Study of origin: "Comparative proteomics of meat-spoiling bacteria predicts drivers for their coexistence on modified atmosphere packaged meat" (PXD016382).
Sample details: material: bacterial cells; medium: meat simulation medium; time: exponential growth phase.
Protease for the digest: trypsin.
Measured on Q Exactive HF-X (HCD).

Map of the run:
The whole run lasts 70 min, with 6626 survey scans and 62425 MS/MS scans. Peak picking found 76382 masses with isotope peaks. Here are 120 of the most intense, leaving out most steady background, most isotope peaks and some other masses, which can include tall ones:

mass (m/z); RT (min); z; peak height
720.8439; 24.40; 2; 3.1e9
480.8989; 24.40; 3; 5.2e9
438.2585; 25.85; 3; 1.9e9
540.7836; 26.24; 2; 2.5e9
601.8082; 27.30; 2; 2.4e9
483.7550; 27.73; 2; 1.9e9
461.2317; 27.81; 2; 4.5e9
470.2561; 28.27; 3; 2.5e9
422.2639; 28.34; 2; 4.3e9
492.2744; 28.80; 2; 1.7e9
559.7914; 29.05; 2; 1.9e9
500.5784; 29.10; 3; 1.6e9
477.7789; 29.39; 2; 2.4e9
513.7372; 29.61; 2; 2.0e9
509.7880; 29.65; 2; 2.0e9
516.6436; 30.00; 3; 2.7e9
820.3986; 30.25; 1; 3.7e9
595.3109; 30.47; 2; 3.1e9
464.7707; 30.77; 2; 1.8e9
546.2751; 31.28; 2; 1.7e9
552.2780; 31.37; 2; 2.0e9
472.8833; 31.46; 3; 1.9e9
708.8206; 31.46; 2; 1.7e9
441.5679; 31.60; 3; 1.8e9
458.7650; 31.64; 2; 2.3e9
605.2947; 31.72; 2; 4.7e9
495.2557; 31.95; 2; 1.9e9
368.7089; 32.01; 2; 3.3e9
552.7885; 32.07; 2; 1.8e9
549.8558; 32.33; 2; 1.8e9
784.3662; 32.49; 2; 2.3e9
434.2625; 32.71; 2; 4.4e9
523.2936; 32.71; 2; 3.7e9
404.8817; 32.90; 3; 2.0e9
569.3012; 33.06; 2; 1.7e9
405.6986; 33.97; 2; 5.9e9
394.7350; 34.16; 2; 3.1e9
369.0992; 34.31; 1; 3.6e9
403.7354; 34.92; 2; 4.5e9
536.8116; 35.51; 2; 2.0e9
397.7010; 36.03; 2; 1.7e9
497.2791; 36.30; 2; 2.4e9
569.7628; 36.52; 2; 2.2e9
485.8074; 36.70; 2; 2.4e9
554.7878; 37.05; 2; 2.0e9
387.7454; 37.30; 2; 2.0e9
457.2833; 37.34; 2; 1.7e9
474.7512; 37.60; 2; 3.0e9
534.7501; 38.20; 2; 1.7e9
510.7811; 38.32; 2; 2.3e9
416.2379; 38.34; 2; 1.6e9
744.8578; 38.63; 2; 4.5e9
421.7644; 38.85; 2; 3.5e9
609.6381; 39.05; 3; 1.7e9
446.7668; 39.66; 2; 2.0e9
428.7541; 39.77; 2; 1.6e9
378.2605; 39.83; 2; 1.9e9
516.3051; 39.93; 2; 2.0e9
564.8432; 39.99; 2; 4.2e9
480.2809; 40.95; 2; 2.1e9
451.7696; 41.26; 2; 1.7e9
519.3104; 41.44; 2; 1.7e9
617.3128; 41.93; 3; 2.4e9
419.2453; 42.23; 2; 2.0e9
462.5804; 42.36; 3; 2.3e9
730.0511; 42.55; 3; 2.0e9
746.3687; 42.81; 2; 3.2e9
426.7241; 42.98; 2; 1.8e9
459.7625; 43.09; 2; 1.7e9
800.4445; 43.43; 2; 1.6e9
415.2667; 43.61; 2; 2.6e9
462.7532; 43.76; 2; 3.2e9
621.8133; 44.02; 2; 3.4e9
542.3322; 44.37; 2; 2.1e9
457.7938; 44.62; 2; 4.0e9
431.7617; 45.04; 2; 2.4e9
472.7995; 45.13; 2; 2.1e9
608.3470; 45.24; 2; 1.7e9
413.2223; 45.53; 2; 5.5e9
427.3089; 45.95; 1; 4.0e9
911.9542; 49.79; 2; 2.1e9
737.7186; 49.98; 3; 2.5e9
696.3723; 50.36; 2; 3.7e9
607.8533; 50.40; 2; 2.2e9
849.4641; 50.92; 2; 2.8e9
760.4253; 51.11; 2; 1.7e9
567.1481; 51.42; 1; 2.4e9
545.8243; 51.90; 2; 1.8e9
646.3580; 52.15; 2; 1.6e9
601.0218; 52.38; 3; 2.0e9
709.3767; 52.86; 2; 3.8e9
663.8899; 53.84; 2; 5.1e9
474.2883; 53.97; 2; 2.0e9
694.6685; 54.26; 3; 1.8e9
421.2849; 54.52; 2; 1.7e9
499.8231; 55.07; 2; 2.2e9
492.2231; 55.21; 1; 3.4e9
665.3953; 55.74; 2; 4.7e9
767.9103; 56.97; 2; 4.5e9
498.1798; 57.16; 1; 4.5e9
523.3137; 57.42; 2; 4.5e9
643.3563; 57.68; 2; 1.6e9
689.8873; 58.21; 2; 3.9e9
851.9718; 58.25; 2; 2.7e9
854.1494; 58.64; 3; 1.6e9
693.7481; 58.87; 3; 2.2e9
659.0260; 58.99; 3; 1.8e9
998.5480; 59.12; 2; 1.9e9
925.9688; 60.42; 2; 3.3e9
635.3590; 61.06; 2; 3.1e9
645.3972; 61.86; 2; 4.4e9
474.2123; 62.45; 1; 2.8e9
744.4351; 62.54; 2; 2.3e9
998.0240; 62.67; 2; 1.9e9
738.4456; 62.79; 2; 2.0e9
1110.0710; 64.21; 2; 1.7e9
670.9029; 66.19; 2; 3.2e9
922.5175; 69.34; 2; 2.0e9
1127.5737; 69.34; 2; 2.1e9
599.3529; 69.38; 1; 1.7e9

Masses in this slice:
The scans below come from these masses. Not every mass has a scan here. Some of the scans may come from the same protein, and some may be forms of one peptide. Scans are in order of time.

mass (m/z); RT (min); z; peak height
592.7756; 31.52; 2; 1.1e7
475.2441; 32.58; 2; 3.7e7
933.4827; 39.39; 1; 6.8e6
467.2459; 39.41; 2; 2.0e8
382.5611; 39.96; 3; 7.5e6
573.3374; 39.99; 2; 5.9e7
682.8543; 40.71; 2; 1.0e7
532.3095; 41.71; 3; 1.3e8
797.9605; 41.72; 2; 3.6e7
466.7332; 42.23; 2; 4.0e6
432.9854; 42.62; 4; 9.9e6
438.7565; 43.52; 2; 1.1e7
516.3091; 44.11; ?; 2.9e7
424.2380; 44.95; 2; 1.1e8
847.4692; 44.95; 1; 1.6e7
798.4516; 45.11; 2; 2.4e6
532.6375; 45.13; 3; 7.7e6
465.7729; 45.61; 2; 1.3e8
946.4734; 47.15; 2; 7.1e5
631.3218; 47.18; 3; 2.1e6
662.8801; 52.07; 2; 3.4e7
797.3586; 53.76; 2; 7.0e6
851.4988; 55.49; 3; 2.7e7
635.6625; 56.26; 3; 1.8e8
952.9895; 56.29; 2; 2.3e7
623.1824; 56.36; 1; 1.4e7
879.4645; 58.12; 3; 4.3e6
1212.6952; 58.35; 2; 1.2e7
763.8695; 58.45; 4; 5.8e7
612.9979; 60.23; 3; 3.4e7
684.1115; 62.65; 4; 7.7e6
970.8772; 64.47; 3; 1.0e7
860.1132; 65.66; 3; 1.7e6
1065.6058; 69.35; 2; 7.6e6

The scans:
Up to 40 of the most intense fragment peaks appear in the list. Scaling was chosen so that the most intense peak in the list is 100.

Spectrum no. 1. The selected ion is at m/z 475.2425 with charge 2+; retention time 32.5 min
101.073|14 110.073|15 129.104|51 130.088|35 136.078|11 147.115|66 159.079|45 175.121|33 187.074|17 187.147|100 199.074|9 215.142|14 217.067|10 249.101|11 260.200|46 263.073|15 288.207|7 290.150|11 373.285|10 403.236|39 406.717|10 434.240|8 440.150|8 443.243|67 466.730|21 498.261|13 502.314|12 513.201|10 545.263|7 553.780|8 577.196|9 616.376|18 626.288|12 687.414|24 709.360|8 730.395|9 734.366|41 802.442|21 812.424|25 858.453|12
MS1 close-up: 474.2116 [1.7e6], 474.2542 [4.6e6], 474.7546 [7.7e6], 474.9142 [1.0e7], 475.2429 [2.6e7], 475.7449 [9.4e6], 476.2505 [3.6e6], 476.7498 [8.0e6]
Identified fragments: 147.115 (y1) | 260.200 (y2) | 373.285 (y3) | 616.376 (y5) | 687.414 (y6) | 802.442 (y7) | 263.073 (b2) | 577.196 (b5) | 129.104 (y1-H2O) | 130.088 (y1-NH3) | 199.074 (b2-CH4SO) | 513.201 (b5-CH4SO) | 626.288 (b6-CH4SO) | 443.243 (precursor-CH4SO++) | 466.730 (precursor-NH3++)
Top hit: M(+15.99)DANEIIK, near certain

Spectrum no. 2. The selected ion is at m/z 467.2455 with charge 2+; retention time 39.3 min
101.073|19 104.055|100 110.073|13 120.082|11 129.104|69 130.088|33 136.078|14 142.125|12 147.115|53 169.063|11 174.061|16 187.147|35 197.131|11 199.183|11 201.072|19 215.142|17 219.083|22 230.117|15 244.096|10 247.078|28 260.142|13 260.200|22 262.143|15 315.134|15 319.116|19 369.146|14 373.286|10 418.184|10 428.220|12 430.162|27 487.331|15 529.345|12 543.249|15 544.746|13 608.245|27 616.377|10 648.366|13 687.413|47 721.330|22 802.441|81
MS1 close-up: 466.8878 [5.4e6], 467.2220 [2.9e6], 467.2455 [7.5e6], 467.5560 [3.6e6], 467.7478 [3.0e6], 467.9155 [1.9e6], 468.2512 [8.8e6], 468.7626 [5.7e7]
Compared with scan 1, this peptide measures about 15.99 Da lighter. Recurring here: scan 1's y1, y2, y3, y5, y6 and y7. Moved by the same mass: that scan's b2 to 247.078.
Identified fragments: 147.115 (y1) | 260.200 (y2) | 373.286 (y3) | 616.377 (y5) | 687.413 (y6) | 802.441 (y7) | 247.078 (b2) | 129.104 (y1-H2O) | 130.088 (y1-NH3) | 219.083 (a2) | 244.096 (internal NE) | 315.134 (internal ANE) | 428.220 (internal ANEI) | 430.162 (internal DANE) | 104.055 (immonium M)
Top hit: MDANEIIK, near certain

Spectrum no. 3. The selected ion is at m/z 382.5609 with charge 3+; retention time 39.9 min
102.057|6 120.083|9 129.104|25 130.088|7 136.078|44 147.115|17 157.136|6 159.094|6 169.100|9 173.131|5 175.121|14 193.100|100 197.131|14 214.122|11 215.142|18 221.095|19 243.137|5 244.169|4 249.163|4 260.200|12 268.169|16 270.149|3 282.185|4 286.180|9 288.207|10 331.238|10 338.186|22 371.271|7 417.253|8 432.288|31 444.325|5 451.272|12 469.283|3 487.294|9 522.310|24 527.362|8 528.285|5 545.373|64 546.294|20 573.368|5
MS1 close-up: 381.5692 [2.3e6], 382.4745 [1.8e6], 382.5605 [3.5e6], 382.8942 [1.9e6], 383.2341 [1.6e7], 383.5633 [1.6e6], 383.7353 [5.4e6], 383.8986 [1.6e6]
Identified fragments: 175.121 (y1) | 288.207 (y2) | 417.253 (y3) | 546.294 (y4) | 159.094 (b3++) | 487.294 (b5) | 528.285 (y4-H2O) | 469.283 (b5-H2O) | 102.057 (immonium E)
Top hit: SKTGLIEELR, very likely

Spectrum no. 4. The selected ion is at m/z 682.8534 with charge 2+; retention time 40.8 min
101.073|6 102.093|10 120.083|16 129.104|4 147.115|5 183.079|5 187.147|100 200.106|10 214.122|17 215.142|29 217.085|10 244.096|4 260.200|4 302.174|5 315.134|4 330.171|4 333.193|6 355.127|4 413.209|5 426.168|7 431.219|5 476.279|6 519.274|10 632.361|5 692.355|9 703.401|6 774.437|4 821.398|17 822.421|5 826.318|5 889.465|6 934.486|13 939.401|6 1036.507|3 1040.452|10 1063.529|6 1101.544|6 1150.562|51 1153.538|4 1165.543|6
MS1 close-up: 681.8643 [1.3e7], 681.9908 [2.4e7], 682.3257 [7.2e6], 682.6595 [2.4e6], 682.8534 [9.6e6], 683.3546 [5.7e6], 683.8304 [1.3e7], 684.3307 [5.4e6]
Identified fragments: 147.115 (y1) | 260.200 (y2) | 476.279 (y4) | 692.355 (y6) | 821.398 (y7) | 934.486 (y8) | 1063.529 (y9) | 1150.562 (y10) | 215.142 (b2) | 302.174 (b3) | 431.219 (b4) | 129.104 (y1-H2O) | 413.209 (b4-H2O) | 187.147 (a2) | 217.085 (internal SE) | 330.171 (internal ISE)
Top hit: TISEIETDSEIK, near certain
Further peaks fit a co-eluting peptide: VNITLEC(+57.02)TEC(+57.02)K (2+), giving 214.122 (b2) | 826.318 (y6) | 939.401 (y7) | 1040.452 (y8) | 1153.538 (y9)

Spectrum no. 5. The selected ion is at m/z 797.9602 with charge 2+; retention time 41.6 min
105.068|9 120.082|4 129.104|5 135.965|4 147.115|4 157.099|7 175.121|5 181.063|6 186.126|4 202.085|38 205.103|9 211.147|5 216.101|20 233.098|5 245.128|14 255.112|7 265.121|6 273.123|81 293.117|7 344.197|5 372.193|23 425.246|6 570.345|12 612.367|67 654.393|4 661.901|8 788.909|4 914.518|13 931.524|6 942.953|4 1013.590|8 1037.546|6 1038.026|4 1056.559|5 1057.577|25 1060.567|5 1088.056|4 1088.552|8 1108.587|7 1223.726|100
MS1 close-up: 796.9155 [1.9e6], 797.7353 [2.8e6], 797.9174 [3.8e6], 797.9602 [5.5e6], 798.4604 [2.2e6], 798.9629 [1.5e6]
Identified fragments: 175.121 (y1) | 570.345 (y5) | 914.518 (y8) | 1013.590 (y9) | 1223.726 (y11) | 612.367 (y11++) | 661.901 (y12++) | 202.085 (b2) | 273.123 (b3) | 372.193 (b4) | 255.112 (b3-H2O) | 245.128 (a3) | 344.197 (a4) | 211.147 (internal PL) | 425.246 (internal PLVD) | 654.393 (internal PLVDTK)
Top hit: NSAVPLVDTKPLNAR, near certain

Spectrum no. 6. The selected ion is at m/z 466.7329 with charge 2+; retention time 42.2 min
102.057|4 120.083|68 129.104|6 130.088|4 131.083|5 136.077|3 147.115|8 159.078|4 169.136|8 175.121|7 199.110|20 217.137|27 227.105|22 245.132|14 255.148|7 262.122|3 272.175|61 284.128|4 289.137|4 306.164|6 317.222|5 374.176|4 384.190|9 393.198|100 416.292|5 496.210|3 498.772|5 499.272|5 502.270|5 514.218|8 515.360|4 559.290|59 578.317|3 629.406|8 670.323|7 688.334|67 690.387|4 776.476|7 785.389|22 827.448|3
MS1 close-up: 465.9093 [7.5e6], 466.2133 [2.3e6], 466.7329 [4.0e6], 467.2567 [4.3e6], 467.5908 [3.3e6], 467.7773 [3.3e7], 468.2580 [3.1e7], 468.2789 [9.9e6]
Identified fragments: none
Top hit: no peptide assigned

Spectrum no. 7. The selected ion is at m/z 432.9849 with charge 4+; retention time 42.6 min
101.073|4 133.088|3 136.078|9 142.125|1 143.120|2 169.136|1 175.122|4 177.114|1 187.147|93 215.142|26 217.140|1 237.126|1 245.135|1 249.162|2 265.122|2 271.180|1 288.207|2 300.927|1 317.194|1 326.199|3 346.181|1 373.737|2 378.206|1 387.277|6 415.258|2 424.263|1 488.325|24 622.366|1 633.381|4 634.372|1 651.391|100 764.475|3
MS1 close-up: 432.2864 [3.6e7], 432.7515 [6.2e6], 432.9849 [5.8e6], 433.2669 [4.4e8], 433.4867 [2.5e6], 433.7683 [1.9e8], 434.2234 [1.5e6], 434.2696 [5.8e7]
Identified fragments: none
Top hit: no peptide assigned

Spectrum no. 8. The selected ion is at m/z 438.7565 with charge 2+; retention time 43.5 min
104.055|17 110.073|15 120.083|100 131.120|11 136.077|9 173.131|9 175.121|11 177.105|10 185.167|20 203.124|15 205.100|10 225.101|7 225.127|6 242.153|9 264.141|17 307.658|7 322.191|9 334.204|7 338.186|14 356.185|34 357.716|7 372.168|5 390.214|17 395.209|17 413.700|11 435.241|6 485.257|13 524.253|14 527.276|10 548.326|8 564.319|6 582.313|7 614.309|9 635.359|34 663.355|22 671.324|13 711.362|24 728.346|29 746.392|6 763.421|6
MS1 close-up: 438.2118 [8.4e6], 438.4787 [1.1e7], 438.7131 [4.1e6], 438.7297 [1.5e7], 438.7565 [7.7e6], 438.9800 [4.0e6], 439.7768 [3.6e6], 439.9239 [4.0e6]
Identified fragments: 175.121 (y1) | 322.191 (y2) | 564.319 (y4) | 635.359 (y5) | 763.421 (y6) | 242.153 (b2) | 746.392 (y6-NH3) | 225.127 (b2-NH3) | 120.083 (immonium F)
Top hit: LQAIEFR, near certain
Further peaks fit a co-eluting peptide: LSHFPIMVDPSHGTGR (4+), giving 338.186 (b3) | 390.214 (y4) | 485.257 (b4) | 527.276 (y5) | 582.313 (b5) | 614.309 (y6) | 711.362 (y7)

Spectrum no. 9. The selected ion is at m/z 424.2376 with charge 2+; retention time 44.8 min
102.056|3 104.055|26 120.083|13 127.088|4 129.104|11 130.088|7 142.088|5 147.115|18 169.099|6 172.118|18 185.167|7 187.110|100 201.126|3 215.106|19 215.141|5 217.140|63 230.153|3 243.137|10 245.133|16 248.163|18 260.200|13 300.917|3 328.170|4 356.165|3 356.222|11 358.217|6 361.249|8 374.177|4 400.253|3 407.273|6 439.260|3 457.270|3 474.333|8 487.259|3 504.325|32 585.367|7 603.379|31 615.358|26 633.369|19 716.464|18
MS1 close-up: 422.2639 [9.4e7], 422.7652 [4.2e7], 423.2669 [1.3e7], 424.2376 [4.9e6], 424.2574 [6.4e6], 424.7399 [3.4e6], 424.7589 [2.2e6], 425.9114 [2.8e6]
Identified fragments: 147.115 (y1) | 260.200 (y2) | 407.273 (y3) | 504.325 (y4) | 633.369 (y5) | 215.106 (b2) | 129.104 (y1-H2O) | 130.088 (y1-NH3) | 615.358 (y5-H2O) | 187.110 (a2) | 358.217 (internal PFL) | 487.259 (internal EPFL) | 102.056 (immonium E) | 120.083 (immonium F)
Top hit: DVEPFLK, near certain
Further peaks fit a co-eluting peptide: MIELITK (2+), giving 245.133 (b2) | 248.163 (y2) | 361.249 (y3) | 374.177 (b3) | 474.333 (y4) | 603.379 (y5) | 716.464 (y6)

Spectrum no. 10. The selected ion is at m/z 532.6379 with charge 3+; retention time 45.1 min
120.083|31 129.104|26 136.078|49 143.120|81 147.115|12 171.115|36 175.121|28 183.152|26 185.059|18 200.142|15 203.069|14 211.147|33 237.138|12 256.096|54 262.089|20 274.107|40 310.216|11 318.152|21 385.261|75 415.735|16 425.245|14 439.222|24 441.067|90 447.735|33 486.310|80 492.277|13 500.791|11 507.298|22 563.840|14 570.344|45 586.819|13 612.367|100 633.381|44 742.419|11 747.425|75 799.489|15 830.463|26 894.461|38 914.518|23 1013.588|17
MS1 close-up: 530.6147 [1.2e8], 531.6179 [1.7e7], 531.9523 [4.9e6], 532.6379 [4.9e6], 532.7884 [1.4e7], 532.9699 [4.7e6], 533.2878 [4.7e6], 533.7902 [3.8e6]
Compared with scan 5, the neutral mass is about 0.99 Da heavier. Shared peaks include that scan's y1, y5, y8, y9 and y11++. Moved by the same mass: that scan's b2 to 203.069, b3 to 274.107.
Identified fragments: 175.121 (y1) | 570.344 (y5) | 799.489 (y7) | 914.518 (y8) | 1013.588 (y9) | 507.298 (y9++) | 563.840 (y10++) | 612.367 (y11++) | 203.069 (b2) | 274.107 (b3) | 185.059 (b2-H2O) | 256.096 (b3-H2O) | 310.216 (internal VPL) | 425.245 (internal PLVD)
Top hit: N(+0.98)SAVPLVDTKPLNAR, near certain

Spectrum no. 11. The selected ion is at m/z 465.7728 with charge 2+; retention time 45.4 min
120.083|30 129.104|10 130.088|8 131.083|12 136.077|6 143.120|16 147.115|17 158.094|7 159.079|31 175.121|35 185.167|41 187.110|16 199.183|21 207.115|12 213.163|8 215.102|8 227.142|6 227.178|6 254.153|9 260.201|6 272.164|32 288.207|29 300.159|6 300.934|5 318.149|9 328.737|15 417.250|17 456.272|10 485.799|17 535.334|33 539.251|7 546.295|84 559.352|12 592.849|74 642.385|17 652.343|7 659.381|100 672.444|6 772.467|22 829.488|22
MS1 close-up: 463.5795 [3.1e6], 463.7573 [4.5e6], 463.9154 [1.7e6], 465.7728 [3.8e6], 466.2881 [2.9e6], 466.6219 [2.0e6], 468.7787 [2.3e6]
Compared with scan 3, this peptide measures about 215.13 Da lighter. The peaks in common include that scan's y1, y2, y3 and y4. Moved by the same mass: scan 3's b5 to 272.164 (b3 here).
Identified fragments: 175.121 (y1) | 288.207 (y2) | 417.250 (y3) | 546.295 (y4) | 659.381 (y5) | 772.467 (y6) | 829.488 (y7) | 159.079 (b2) | 272.164 (b3) | 158.094 (y1-NH3) | 254.153 (b3-H2O) | 131.083 (a2) | 199.183 (internal LI-CO) | 227.178 (internal LI)
Top hit: TGLIEELR, near certain

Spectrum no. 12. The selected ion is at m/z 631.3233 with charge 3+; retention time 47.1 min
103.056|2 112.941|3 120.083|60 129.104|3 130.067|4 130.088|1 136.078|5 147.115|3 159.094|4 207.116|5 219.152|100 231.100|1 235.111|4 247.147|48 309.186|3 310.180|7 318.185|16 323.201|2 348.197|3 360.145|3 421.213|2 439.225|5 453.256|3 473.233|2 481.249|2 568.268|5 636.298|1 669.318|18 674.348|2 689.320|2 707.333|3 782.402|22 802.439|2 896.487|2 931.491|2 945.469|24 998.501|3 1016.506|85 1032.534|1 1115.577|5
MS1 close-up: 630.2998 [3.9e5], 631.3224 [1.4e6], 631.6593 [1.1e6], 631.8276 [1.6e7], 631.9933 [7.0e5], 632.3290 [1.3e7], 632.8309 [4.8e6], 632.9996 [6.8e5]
Identified fragments: 147.115 (y1) | 802.439 (y7) | 931.491 (y8) | 1032.534 (y9) | 674.348 (b6) | 129.104 (y1-H2O) | 130.088 (y1-NH3) | 159.094 (immonium W)
Top hit: TDKETVWTEDEINAIK, very likely
Further peaks fit a co-eluting peptide: FVAYLTEEYK (2+), giving 247.147 (b2) | 310.180 (y2) | 318.185 (b3) | 439.225 (y3) | 481.249 (b4) | 568.268 (y4) | 669.318 (y5) | 782.402 (y6) | 945.469 (y7) | 1016.506 (y8) | 1115.577 (y9)

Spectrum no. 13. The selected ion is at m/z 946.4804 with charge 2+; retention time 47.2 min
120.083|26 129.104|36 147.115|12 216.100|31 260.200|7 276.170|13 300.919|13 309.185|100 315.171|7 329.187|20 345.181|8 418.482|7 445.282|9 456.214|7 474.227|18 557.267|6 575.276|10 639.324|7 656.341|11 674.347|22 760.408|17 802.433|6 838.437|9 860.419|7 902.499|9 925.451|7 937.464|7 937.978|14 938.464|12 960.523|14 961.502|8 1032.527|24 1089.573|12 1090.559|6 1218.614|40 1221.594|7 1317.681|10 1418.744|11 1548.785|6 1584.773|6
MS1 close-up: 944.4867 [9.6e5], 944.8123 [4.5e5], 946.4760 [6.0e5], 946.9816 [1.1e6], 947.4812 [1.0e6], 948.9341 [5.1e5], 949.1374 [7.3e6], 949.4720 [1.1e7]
Same neutral mass as scan 12, at another charge and at about the same time. Shared peaks include scan 12's b6, y1, y7 and y9.
Identified fragments: 147.115 (y1) | 260.200 (y2) | 445.282 (y4) | 802.433 (y7) | 1032.527 (y9) | 1218.614 (y10) | 1317.681 (y11) | 1418.744 (y12) | 838.437 (y14++) | 345.181 (b3) | 474.227 (b4) | 575.276 (b5) | 674.347 (b6) | 860.419 (b7) | 129.104 (y1-H2O) | 456.214 (b4-H2O) | 557.267 (b5-H2O) | 656.341 (b6-H2O) | 937.464 (precursor-H2O++) | 937.978 (precursor-NH3++)
Top hit: TDKETVWTEDEINAIK, near certain

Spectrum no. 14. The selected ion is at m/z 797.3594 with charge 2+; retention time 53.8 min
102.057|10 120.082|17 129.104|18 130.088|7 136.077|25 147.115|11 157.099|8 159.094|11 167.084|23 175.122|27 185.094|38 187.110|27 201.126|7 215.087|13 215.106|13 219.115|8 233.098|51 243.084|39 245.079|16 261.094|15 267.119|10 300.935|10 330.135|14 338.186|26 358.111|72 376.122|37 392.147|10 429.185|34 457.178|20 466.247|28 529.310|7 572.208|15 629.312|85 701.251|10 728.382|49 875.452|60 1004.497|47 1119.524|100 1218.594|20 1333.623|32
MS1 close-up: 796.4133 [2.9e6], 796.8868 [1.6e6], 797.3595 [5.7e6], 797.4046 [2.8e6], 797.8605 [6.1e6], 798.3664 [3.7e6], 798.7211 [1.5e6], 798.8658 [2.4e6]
Identified fragments: 175.122 (y1) | 338.186 (y2) | 466.247 (y3) | 629.312 (y4) | 728.382 (y5) | 875.452 (y6) | 1004.497 (y7) | 1119.524 (y8) | 1218.594 (y9) | 1333.623 (y10) | 261.094 (b2) | 376.122 (b3) | 243.084 (b2-H2O) | 358.111 (b3-H2O) | 457.178 (b4-H2O) | 572.208 (b5-H2O) | 701.251 (b6-H2O) | 102.057 (a1) | 233.098 (a2) | 187.110 (internal DV-CO) | 215.106 (internal DV) | 245.079 (internal DE) | 330.135 (internal DVD) | 120.082 (immonium F) | 136.077 (immonium Y)
Top hit: EMDVDEFVYQYR, near certain

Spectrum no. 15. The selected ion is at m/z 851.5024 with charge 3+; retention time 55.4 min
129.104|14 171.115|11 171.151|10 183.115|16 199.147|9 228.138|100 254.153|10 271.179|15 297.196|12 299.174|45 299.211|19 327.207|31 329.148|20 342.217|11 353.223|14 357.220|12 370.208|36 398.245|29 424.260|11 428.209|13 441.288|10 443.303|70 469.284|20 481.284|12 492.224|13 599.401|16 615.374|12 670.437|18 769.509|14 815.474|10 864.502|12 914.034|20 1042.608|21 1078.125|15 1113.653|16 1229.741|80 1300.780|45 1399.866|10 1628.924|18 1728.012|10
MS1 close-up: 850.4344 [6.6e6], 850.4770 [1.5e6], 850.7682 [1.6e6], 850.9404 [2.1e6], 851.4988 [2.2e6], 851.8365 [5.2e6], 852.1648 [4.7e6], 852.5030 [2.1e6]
Identified fragments: 443.303 (y4) | 599.401 (y6) | 670.437 (y7) | 769.509 (y8) | 1229.741 (y12) | 615.374 (y12++) | 1300.780 (y13) | 1628.924 (y16) | 864.502 (y17++) | 914.034 (y18++) | 1042.608 (y21++) | 1078.125 (y22++) | 1113.653 (y23++) | 228.138 (b3) | 327.207 (b4) | 398.245 (b5) | 469.284 (b6) | 129.104 (y1-H2O) | 299.211 (a4) | 441.288 (a6) | 171.115 (internal AV) | 171.151 (internal VV-CO) | 199.147 (internal VV) | 254.153 (internal GVP) | 297.196 (internal PAK) | 299.174 (internal VAAG) | 329.148 (internal VND) | 357.220 (internal GSIV)
Top hit: GAVVAAGSIVVNDVAPYTVVAGVPAKK, very likely

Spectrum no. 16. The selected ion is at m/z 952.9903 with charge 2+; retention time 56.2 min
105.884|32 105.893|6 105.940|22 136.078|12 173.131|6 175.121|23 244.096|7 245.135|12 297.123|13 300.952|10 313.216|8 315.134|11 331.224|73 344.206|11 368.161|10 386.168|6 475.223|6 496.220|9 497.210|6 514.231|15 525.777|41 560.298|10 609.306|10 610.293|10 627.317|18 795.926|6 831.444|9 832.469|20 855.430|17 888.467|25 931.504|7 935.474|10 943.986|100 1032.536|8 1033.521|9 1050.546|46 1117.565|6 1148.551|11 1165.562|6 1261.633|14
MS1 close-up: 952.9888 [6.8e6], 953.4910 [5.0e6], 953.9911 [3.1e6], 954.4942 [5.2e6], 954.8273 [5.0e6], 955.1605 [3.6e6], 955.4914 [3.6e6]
Identified fragments: 175.121 (y1) | 331.224 (y2) | 560.298 (y4) | 1050.546 (y8) | 525.777 (y8++) | 795.926 (y13++) | 831.444 (y14++) | 888.467 (y15++) | 244.096 (b2) | 315.134 (b3) | 386.168 (b4) | 514.231 (b5) | 627.317 (b6) | 855.430 (b8) | 1117.565 (b10) | 313.216 (y2-H2O) | 1032.536 (y8-H2O) | 1033.521 (y8-NH3) | 1148.551 (y9-NH3) | 1261.633 (y10-NH3) | 297.123 (b3-H2O) | 368.161 (b4-H2O) | 496.220 (b5-H2O) | 497.210 (b5-NH3) | 609.306 (b6-H2O) | 610.293 (b6-NH3) | 943.986 (precursor-H2O++) | 136.078 (immonium Y)
Top hit: ENAAQIIDYVVENDRR, near certain

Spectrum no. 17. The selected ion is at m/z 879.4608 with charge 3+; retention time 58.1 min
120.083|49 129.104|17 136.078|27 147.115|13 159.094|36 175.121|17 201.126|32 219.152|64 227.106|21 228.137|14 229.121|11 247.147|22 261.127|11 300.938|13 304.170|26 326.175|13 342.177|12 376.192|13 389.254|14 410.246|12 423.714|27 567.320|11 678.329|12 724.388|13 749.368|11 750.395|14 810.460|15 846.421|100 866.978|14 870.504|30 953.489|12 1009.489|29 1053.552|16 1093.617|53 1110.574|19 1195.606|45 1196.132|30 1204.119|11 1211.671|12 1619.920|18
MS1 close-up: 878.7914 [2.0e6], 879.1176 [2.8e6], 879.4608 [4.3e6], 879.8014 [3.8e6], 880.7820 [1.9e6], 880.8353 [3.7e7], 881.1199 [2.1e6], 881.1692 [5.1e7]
Identified fragments: 175.121 (y1) | 678.329 (y5) | 749.368 (y6) | 846.421 (y7) | 423.714 (y7++) | 1009.489 (y8) | 229.121 (b2) | 326.175 (b3) | 201.126 (a2) | 136.078 (immonium Y) | 159.094 (immonium W)
Top hit: EVPEVSETKVELVWYPAWTTDR at M+2, very likely

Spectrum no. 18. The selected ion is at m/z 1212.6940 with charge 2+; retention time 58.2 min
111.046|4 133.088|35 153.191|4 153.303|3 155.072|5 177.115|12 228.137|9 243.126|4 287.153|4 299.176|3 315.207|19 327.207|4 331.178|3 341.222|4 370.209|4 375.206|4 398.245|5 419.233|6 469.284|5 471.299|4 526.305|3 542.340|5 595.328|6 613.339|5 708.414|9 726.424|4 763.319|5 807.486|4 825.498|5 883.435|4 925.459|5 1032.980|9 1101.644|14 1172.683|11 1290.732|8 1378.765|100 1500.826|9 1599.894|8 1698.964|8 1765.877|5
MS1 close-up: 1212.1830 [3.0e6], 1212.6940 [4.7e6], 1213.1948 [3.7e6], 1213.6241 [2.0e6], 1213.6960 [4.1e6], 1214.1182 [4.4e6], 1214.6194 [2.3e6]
Relative to scan 15, the neutral mass is about 128.11 Da lighter. The peaks in common include that scan's b3, b4, b5 and b6. Moved by the same mass: that scan's y6 to 471.299 (y5 here), y12 to 1101.644 (y11 here), y13 to 1172.683 (y12 here), y16 to 1500.826 (y15 here).
Identified fragments: 315.207 (y3) | 471.299 (y5) | 542.340 (y6) | 1101.644 (y11) | 1172.683 (y12) | 1500.826 (y15) | 1599.894 (y16) | 1698.964 (y17) | 228.137 (b3) | 327.207 (b4) | 398.245 (b5) | 469.284 (b6) | 526.305 (b7) | 613.339 (b8) | 726.424 (b9) | 825.498 (b10) | 595.328 (b8-H2O) | 708.414 (b9-H2O) | 807.486 (b10-H2O) | 299.176 (internal VAAG) | 341.222 (internal AVVA)
Top hit: GAVVAAGSIVVNDVAPYTVVAGVPAK, near certain

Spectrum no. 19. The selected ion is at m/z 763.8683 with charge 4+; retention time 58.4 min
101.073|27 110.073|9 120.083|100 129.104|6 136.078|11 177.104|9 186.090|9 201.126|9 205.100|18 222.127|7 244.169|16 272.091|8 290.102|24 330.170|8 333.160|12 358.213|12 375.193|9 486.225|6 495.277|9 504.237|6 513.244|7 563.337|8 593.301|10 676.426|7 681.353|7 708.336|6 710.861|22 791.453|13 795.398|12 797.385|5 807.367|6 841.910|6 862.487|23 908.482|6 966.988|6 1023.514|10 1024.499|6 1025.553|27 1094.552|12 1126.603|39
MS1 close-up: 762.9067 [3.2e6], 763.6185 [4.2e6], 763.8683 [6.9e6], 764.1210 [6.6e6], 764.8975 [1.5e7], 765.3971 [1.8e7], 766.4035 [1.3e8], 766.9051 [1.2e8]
Identified fragments: none
Top hit: no confident match

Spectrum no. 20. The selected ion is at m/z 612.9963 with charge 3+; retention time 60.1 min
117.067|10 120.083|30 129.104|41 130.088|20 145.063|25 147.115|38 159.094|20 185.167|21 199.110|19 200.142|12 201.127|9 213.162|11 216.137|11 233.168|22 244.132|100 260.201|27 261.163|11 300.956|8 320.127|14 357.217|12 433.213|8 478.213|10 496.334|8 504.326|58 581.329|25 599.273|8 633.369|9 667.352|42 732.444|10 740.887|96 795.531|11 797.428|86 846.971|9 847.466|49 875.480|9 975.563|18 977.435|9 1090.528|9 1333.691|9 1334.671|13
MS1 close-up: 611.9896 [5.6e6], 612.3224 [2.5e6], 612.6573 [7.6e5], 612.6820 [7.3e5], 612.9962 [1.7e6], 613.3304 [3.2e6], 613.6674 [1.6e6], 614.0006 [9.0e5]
Relative to scan 9, the neutral mass is about 989.51 Da heavier. The peaks in common include scan 9's y1, y2, y4 and y5.
Identified fragments: 147.115 (y1) | 260.201 (y2) | 504.326 (y4) | 633.369 (y5) | 732.444 (y6) | 847.466 (y7) | 975.563 (y8) | 581.329 (y9++) | 1333.691 (y11) | 667.352 (y11++) | 740.887 (y12++) | 797.428 (y13++) | 846.971 (y14++) | 875.480 (y15++) | 145.063 (b2) | 244.132 (b3) | 357.217 (b4) | 129.104 (y1-H2O) | 130.088 (y1-NH3) | 117.067 (a2) | 216.137 (a3) | 185.167 (internal VL-CO) | 213.162 (internal VL) | 233.168 (internal LF-CO) | 261.163 (internal LF) | 320.127 (internal FGD) | 433.213 (internal LFGD) | 120.083 (immonium F) | 159.094 (immonium W)
Top hit: SGVLFGDWKDVEPFLK, near certain

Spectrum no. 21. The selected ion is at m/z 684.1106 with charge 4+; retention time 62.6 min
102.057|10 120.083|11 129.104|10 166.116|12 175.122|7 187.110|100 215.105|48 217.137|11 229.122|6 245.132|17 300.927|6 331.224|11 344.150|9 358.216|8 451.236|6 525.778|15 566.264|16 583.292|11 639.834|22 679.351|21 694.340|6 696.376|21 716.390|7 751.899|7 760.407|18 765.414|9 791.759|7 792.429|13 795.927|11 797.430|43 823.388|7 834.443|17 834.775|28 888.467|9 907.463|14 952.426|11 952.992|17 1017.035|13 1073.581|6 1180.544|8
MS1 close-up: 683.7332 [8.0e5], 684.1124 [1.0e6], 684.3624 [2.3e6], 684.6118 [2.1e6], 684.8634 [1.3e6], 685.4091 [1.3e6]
Compared with scan 16, this peptide measures about 828.45 Da heavier. The peaks in common include scan 16's y1, y2, y8++, y13++ and y15++.
Identified fragments: 175.122 (y1) | 331.224 (y2) | 166.116 (y2++) | 525.778 (y8++) | 583.292 (y9++) | 639.834 (y10++) | 696.376 (y11++) | 760.407 (y12++) | 795.927 (y13++) | 888.467 (y15++) | 952.992 (y16++) | 1017.035 (y17++) | 1073.581 (y18++) | 797.430 (y20+++) | 215.105 (b2) | 344.150 (b3) | 751.899 (y12-NH3++) | 187.110 (a2) | 217.137 (internal PF-CO) | 229.122 (internal VE) | 245.132 (internal PF) | 358.216 (internal PFL) | 102.057 (immonium E) | 120.083 (immonium F)
Top hit: DVEPFLKENAAQIIDYVVENDRR, near certain

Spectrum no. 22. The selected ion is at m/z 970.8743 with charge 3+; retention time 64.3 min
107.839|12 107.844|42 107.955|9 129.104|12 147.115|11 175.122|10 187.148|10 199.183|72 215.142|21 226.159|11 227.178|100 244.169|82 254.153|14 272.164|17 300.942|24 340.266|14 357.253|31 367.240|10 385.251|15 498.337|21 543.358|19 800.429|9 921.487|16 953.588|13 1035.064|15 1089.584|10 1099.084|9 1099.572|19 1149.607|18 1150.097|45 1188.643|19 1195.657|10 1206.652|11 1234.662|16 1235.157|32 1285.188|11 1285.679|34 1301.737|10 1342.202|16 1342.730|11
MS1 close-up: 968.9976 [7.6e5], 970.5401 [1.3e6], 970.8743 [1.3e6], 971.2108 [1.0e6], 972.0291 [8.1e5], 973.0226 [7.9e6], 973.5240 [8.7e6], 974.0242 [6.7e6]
Identified fragments: none
Top hit: no peptide assigned

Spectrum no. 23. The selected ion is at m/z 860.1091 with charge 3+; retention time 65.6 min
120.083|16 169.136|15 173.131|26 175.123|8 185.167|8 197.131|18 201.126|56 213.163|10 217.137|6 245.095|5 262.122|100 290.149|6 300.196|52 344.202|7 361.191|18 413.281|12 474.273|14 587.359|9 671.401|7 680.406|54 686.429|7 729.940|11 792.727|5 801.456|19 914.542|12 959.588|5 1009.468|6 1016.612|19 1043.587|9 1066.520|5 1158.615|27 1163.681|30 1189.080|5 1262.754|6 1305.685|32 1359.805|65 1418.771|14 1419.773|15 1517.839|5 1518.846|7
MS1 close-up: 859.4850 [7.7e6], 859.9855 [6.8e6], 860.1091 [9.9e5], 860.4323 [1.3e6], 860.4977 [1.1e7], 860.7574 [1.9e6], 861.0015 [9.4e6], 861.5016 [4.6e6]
Identified fragments: none
Top hit: unknown

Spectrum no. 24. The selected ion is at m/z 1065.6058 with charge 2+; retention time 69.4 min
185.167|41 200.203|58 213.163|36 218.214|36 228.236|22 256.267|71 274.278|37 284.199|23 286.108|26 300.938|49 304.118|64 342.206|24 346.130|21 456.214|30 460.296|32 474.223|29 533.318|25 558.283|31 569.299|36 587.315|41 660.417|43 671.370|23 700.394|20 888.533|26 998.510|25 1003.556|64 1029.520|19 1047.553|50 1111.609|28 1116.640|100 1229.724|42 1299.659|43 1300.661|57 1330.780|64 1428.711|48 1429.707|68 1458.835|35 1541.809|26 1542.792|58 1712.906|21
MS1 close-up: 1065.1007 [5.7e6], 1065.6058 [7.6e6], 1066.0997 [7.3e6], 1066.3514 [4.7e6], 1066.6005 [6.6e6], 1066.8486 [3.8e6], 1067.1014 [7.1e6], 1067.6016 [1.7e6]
Identified fragments: 460.296 (y4) | 660.417 (y6) | 888.533 (y8) | 1003.556 (y9) | 1116.640 (y10) | 1229.724 (y11) | 1330.780 (y12) | 1458.835 (y13) | 213.163 (b2) | 342.206 (b3) | 558.283 (b5) | 671.370 (b6) | 185.167 (a2) | 346.130 (internal ETD)
Top hit: LVETDLQTILDEVSLTLAR at M+1, near certain

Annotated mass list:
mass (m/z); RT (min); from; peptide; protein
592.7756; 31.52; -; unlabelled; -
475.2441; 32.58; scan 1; M(+15.99)DANEIIK; dapD
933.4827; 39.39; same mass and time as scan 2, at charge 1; MDANEIIK; dapD
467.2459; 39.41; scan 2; MDANEIIK; dapD
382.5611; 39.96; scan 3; SKTGLIEELR; dapD
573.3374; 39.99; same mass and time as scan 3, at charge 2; SKTGLIEELR; dapD
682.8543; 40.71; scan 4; TISEIETDSEIK; Tetratricopeptide repeat protein (A0AAW9K5D1)
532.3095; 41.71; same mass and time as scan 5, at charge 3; NSAVPLVDTKPLNAR; dapD
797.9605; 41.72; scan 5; NSAVPLVDTKPLNAR; dapD
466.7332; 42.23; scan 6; unlabelled; -
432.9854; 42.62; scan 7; unlabelled; -
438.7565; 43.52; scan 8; LQAIEFR; Tetratricopeptide repeat protein (A0AAW9K5D1)
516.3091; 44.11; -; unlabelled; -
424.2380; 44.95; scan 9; DVEPFLK; dapD
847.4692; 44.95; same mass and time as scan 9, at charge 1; DVEPFLK; dapD
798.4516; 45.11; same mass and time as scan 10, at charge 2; N(+0.98)SAVPLVDTKPLNAR; dapD
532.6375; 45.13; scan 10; N(+0.98)SAVPLVDTKPLNAR; dapD
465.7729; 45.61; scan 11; TGLIEELR; dapD
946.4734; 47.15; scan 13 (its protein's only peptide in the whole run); TDKETVWTEDEINAIK; Metal-sulfur cluster assembly factor (A0AAW9K9Z9) (rests on one peptide)
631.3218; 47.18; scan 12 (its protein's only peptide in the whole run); TDKETVWTEDEINAIK; Metal-sulfur cluster assembly factor (A0AAW9K9Z9) (rests on one peptide)
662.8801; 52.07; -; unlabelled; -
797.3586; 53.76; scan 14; EMDVDEFVYQYR; YlbF family regulator (A0AAW9K923)
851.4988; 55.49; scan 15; GAVVAAGSIVVNDVAPYTVVAGVPAKK; dapD
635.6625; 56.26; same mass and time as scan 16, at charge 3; ENAAQIIDYVVENDRR; dapD
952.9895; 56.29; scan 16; ENAAQIIDYVVENDRR; dapD
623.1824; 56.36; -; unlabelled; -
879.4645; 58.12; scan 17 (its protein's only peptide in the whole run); EVPEVSETKVELVWYPAWTTDR at M+2; Metal-sulfur cluster assembly factor (A0AAW9K9Z9) (rests on one peptide)
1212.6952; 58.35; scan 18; GAVVAAGSIVVNDVAPYTVVAGVPAK; dapD
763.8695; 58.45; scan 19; unlabelled; -
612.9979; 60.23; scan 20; SGVLFGDWKDVEPFLK; dapD
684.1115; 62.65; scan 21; DVEPFLKENAAQIIDYVVENDRR; dapD
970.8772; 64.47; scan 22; unlabelled; -
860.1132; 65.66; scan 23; unlabelled; -
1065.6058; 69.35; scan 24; LVETDLQTILDEVSLTLAR at M+1; YlbF family regulator (A0AAW9K923)

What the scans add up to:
- Scans 1, 2, 3, 5, 9, 10, 11, 15, 16, 18, 20 and 21: 10 peptides of 2,3,4,5-tetrahydropyridine-2,6-dicarboxylate N-acetyltransferase (dapD, A0AAW9JUV0). These scans cover residues 1-8, 44-90, 186-212 and 222-231 of its 233 residues.
- Scans 4 and 8: 2 peptides of Tetratricopeptide repeat protein (RAK27_09445, A0AAW9K5D1). These scans cover residues 6-12 and 132-143 of its 160 residues.
- Scans 12, 13 and 17: 2 peptides of Metal-sulfur cluster assembly factor (RAK27_17365, A0AAW9K9Z9). These scans cover residues 2-17 and 80-101 of its 113 residues.
- Scans 14 and 24: 2 peptides of YlbF family regulator (RAK27_16815, A0AAW9K923). These scans cover residues 83-113 of its 144 residues.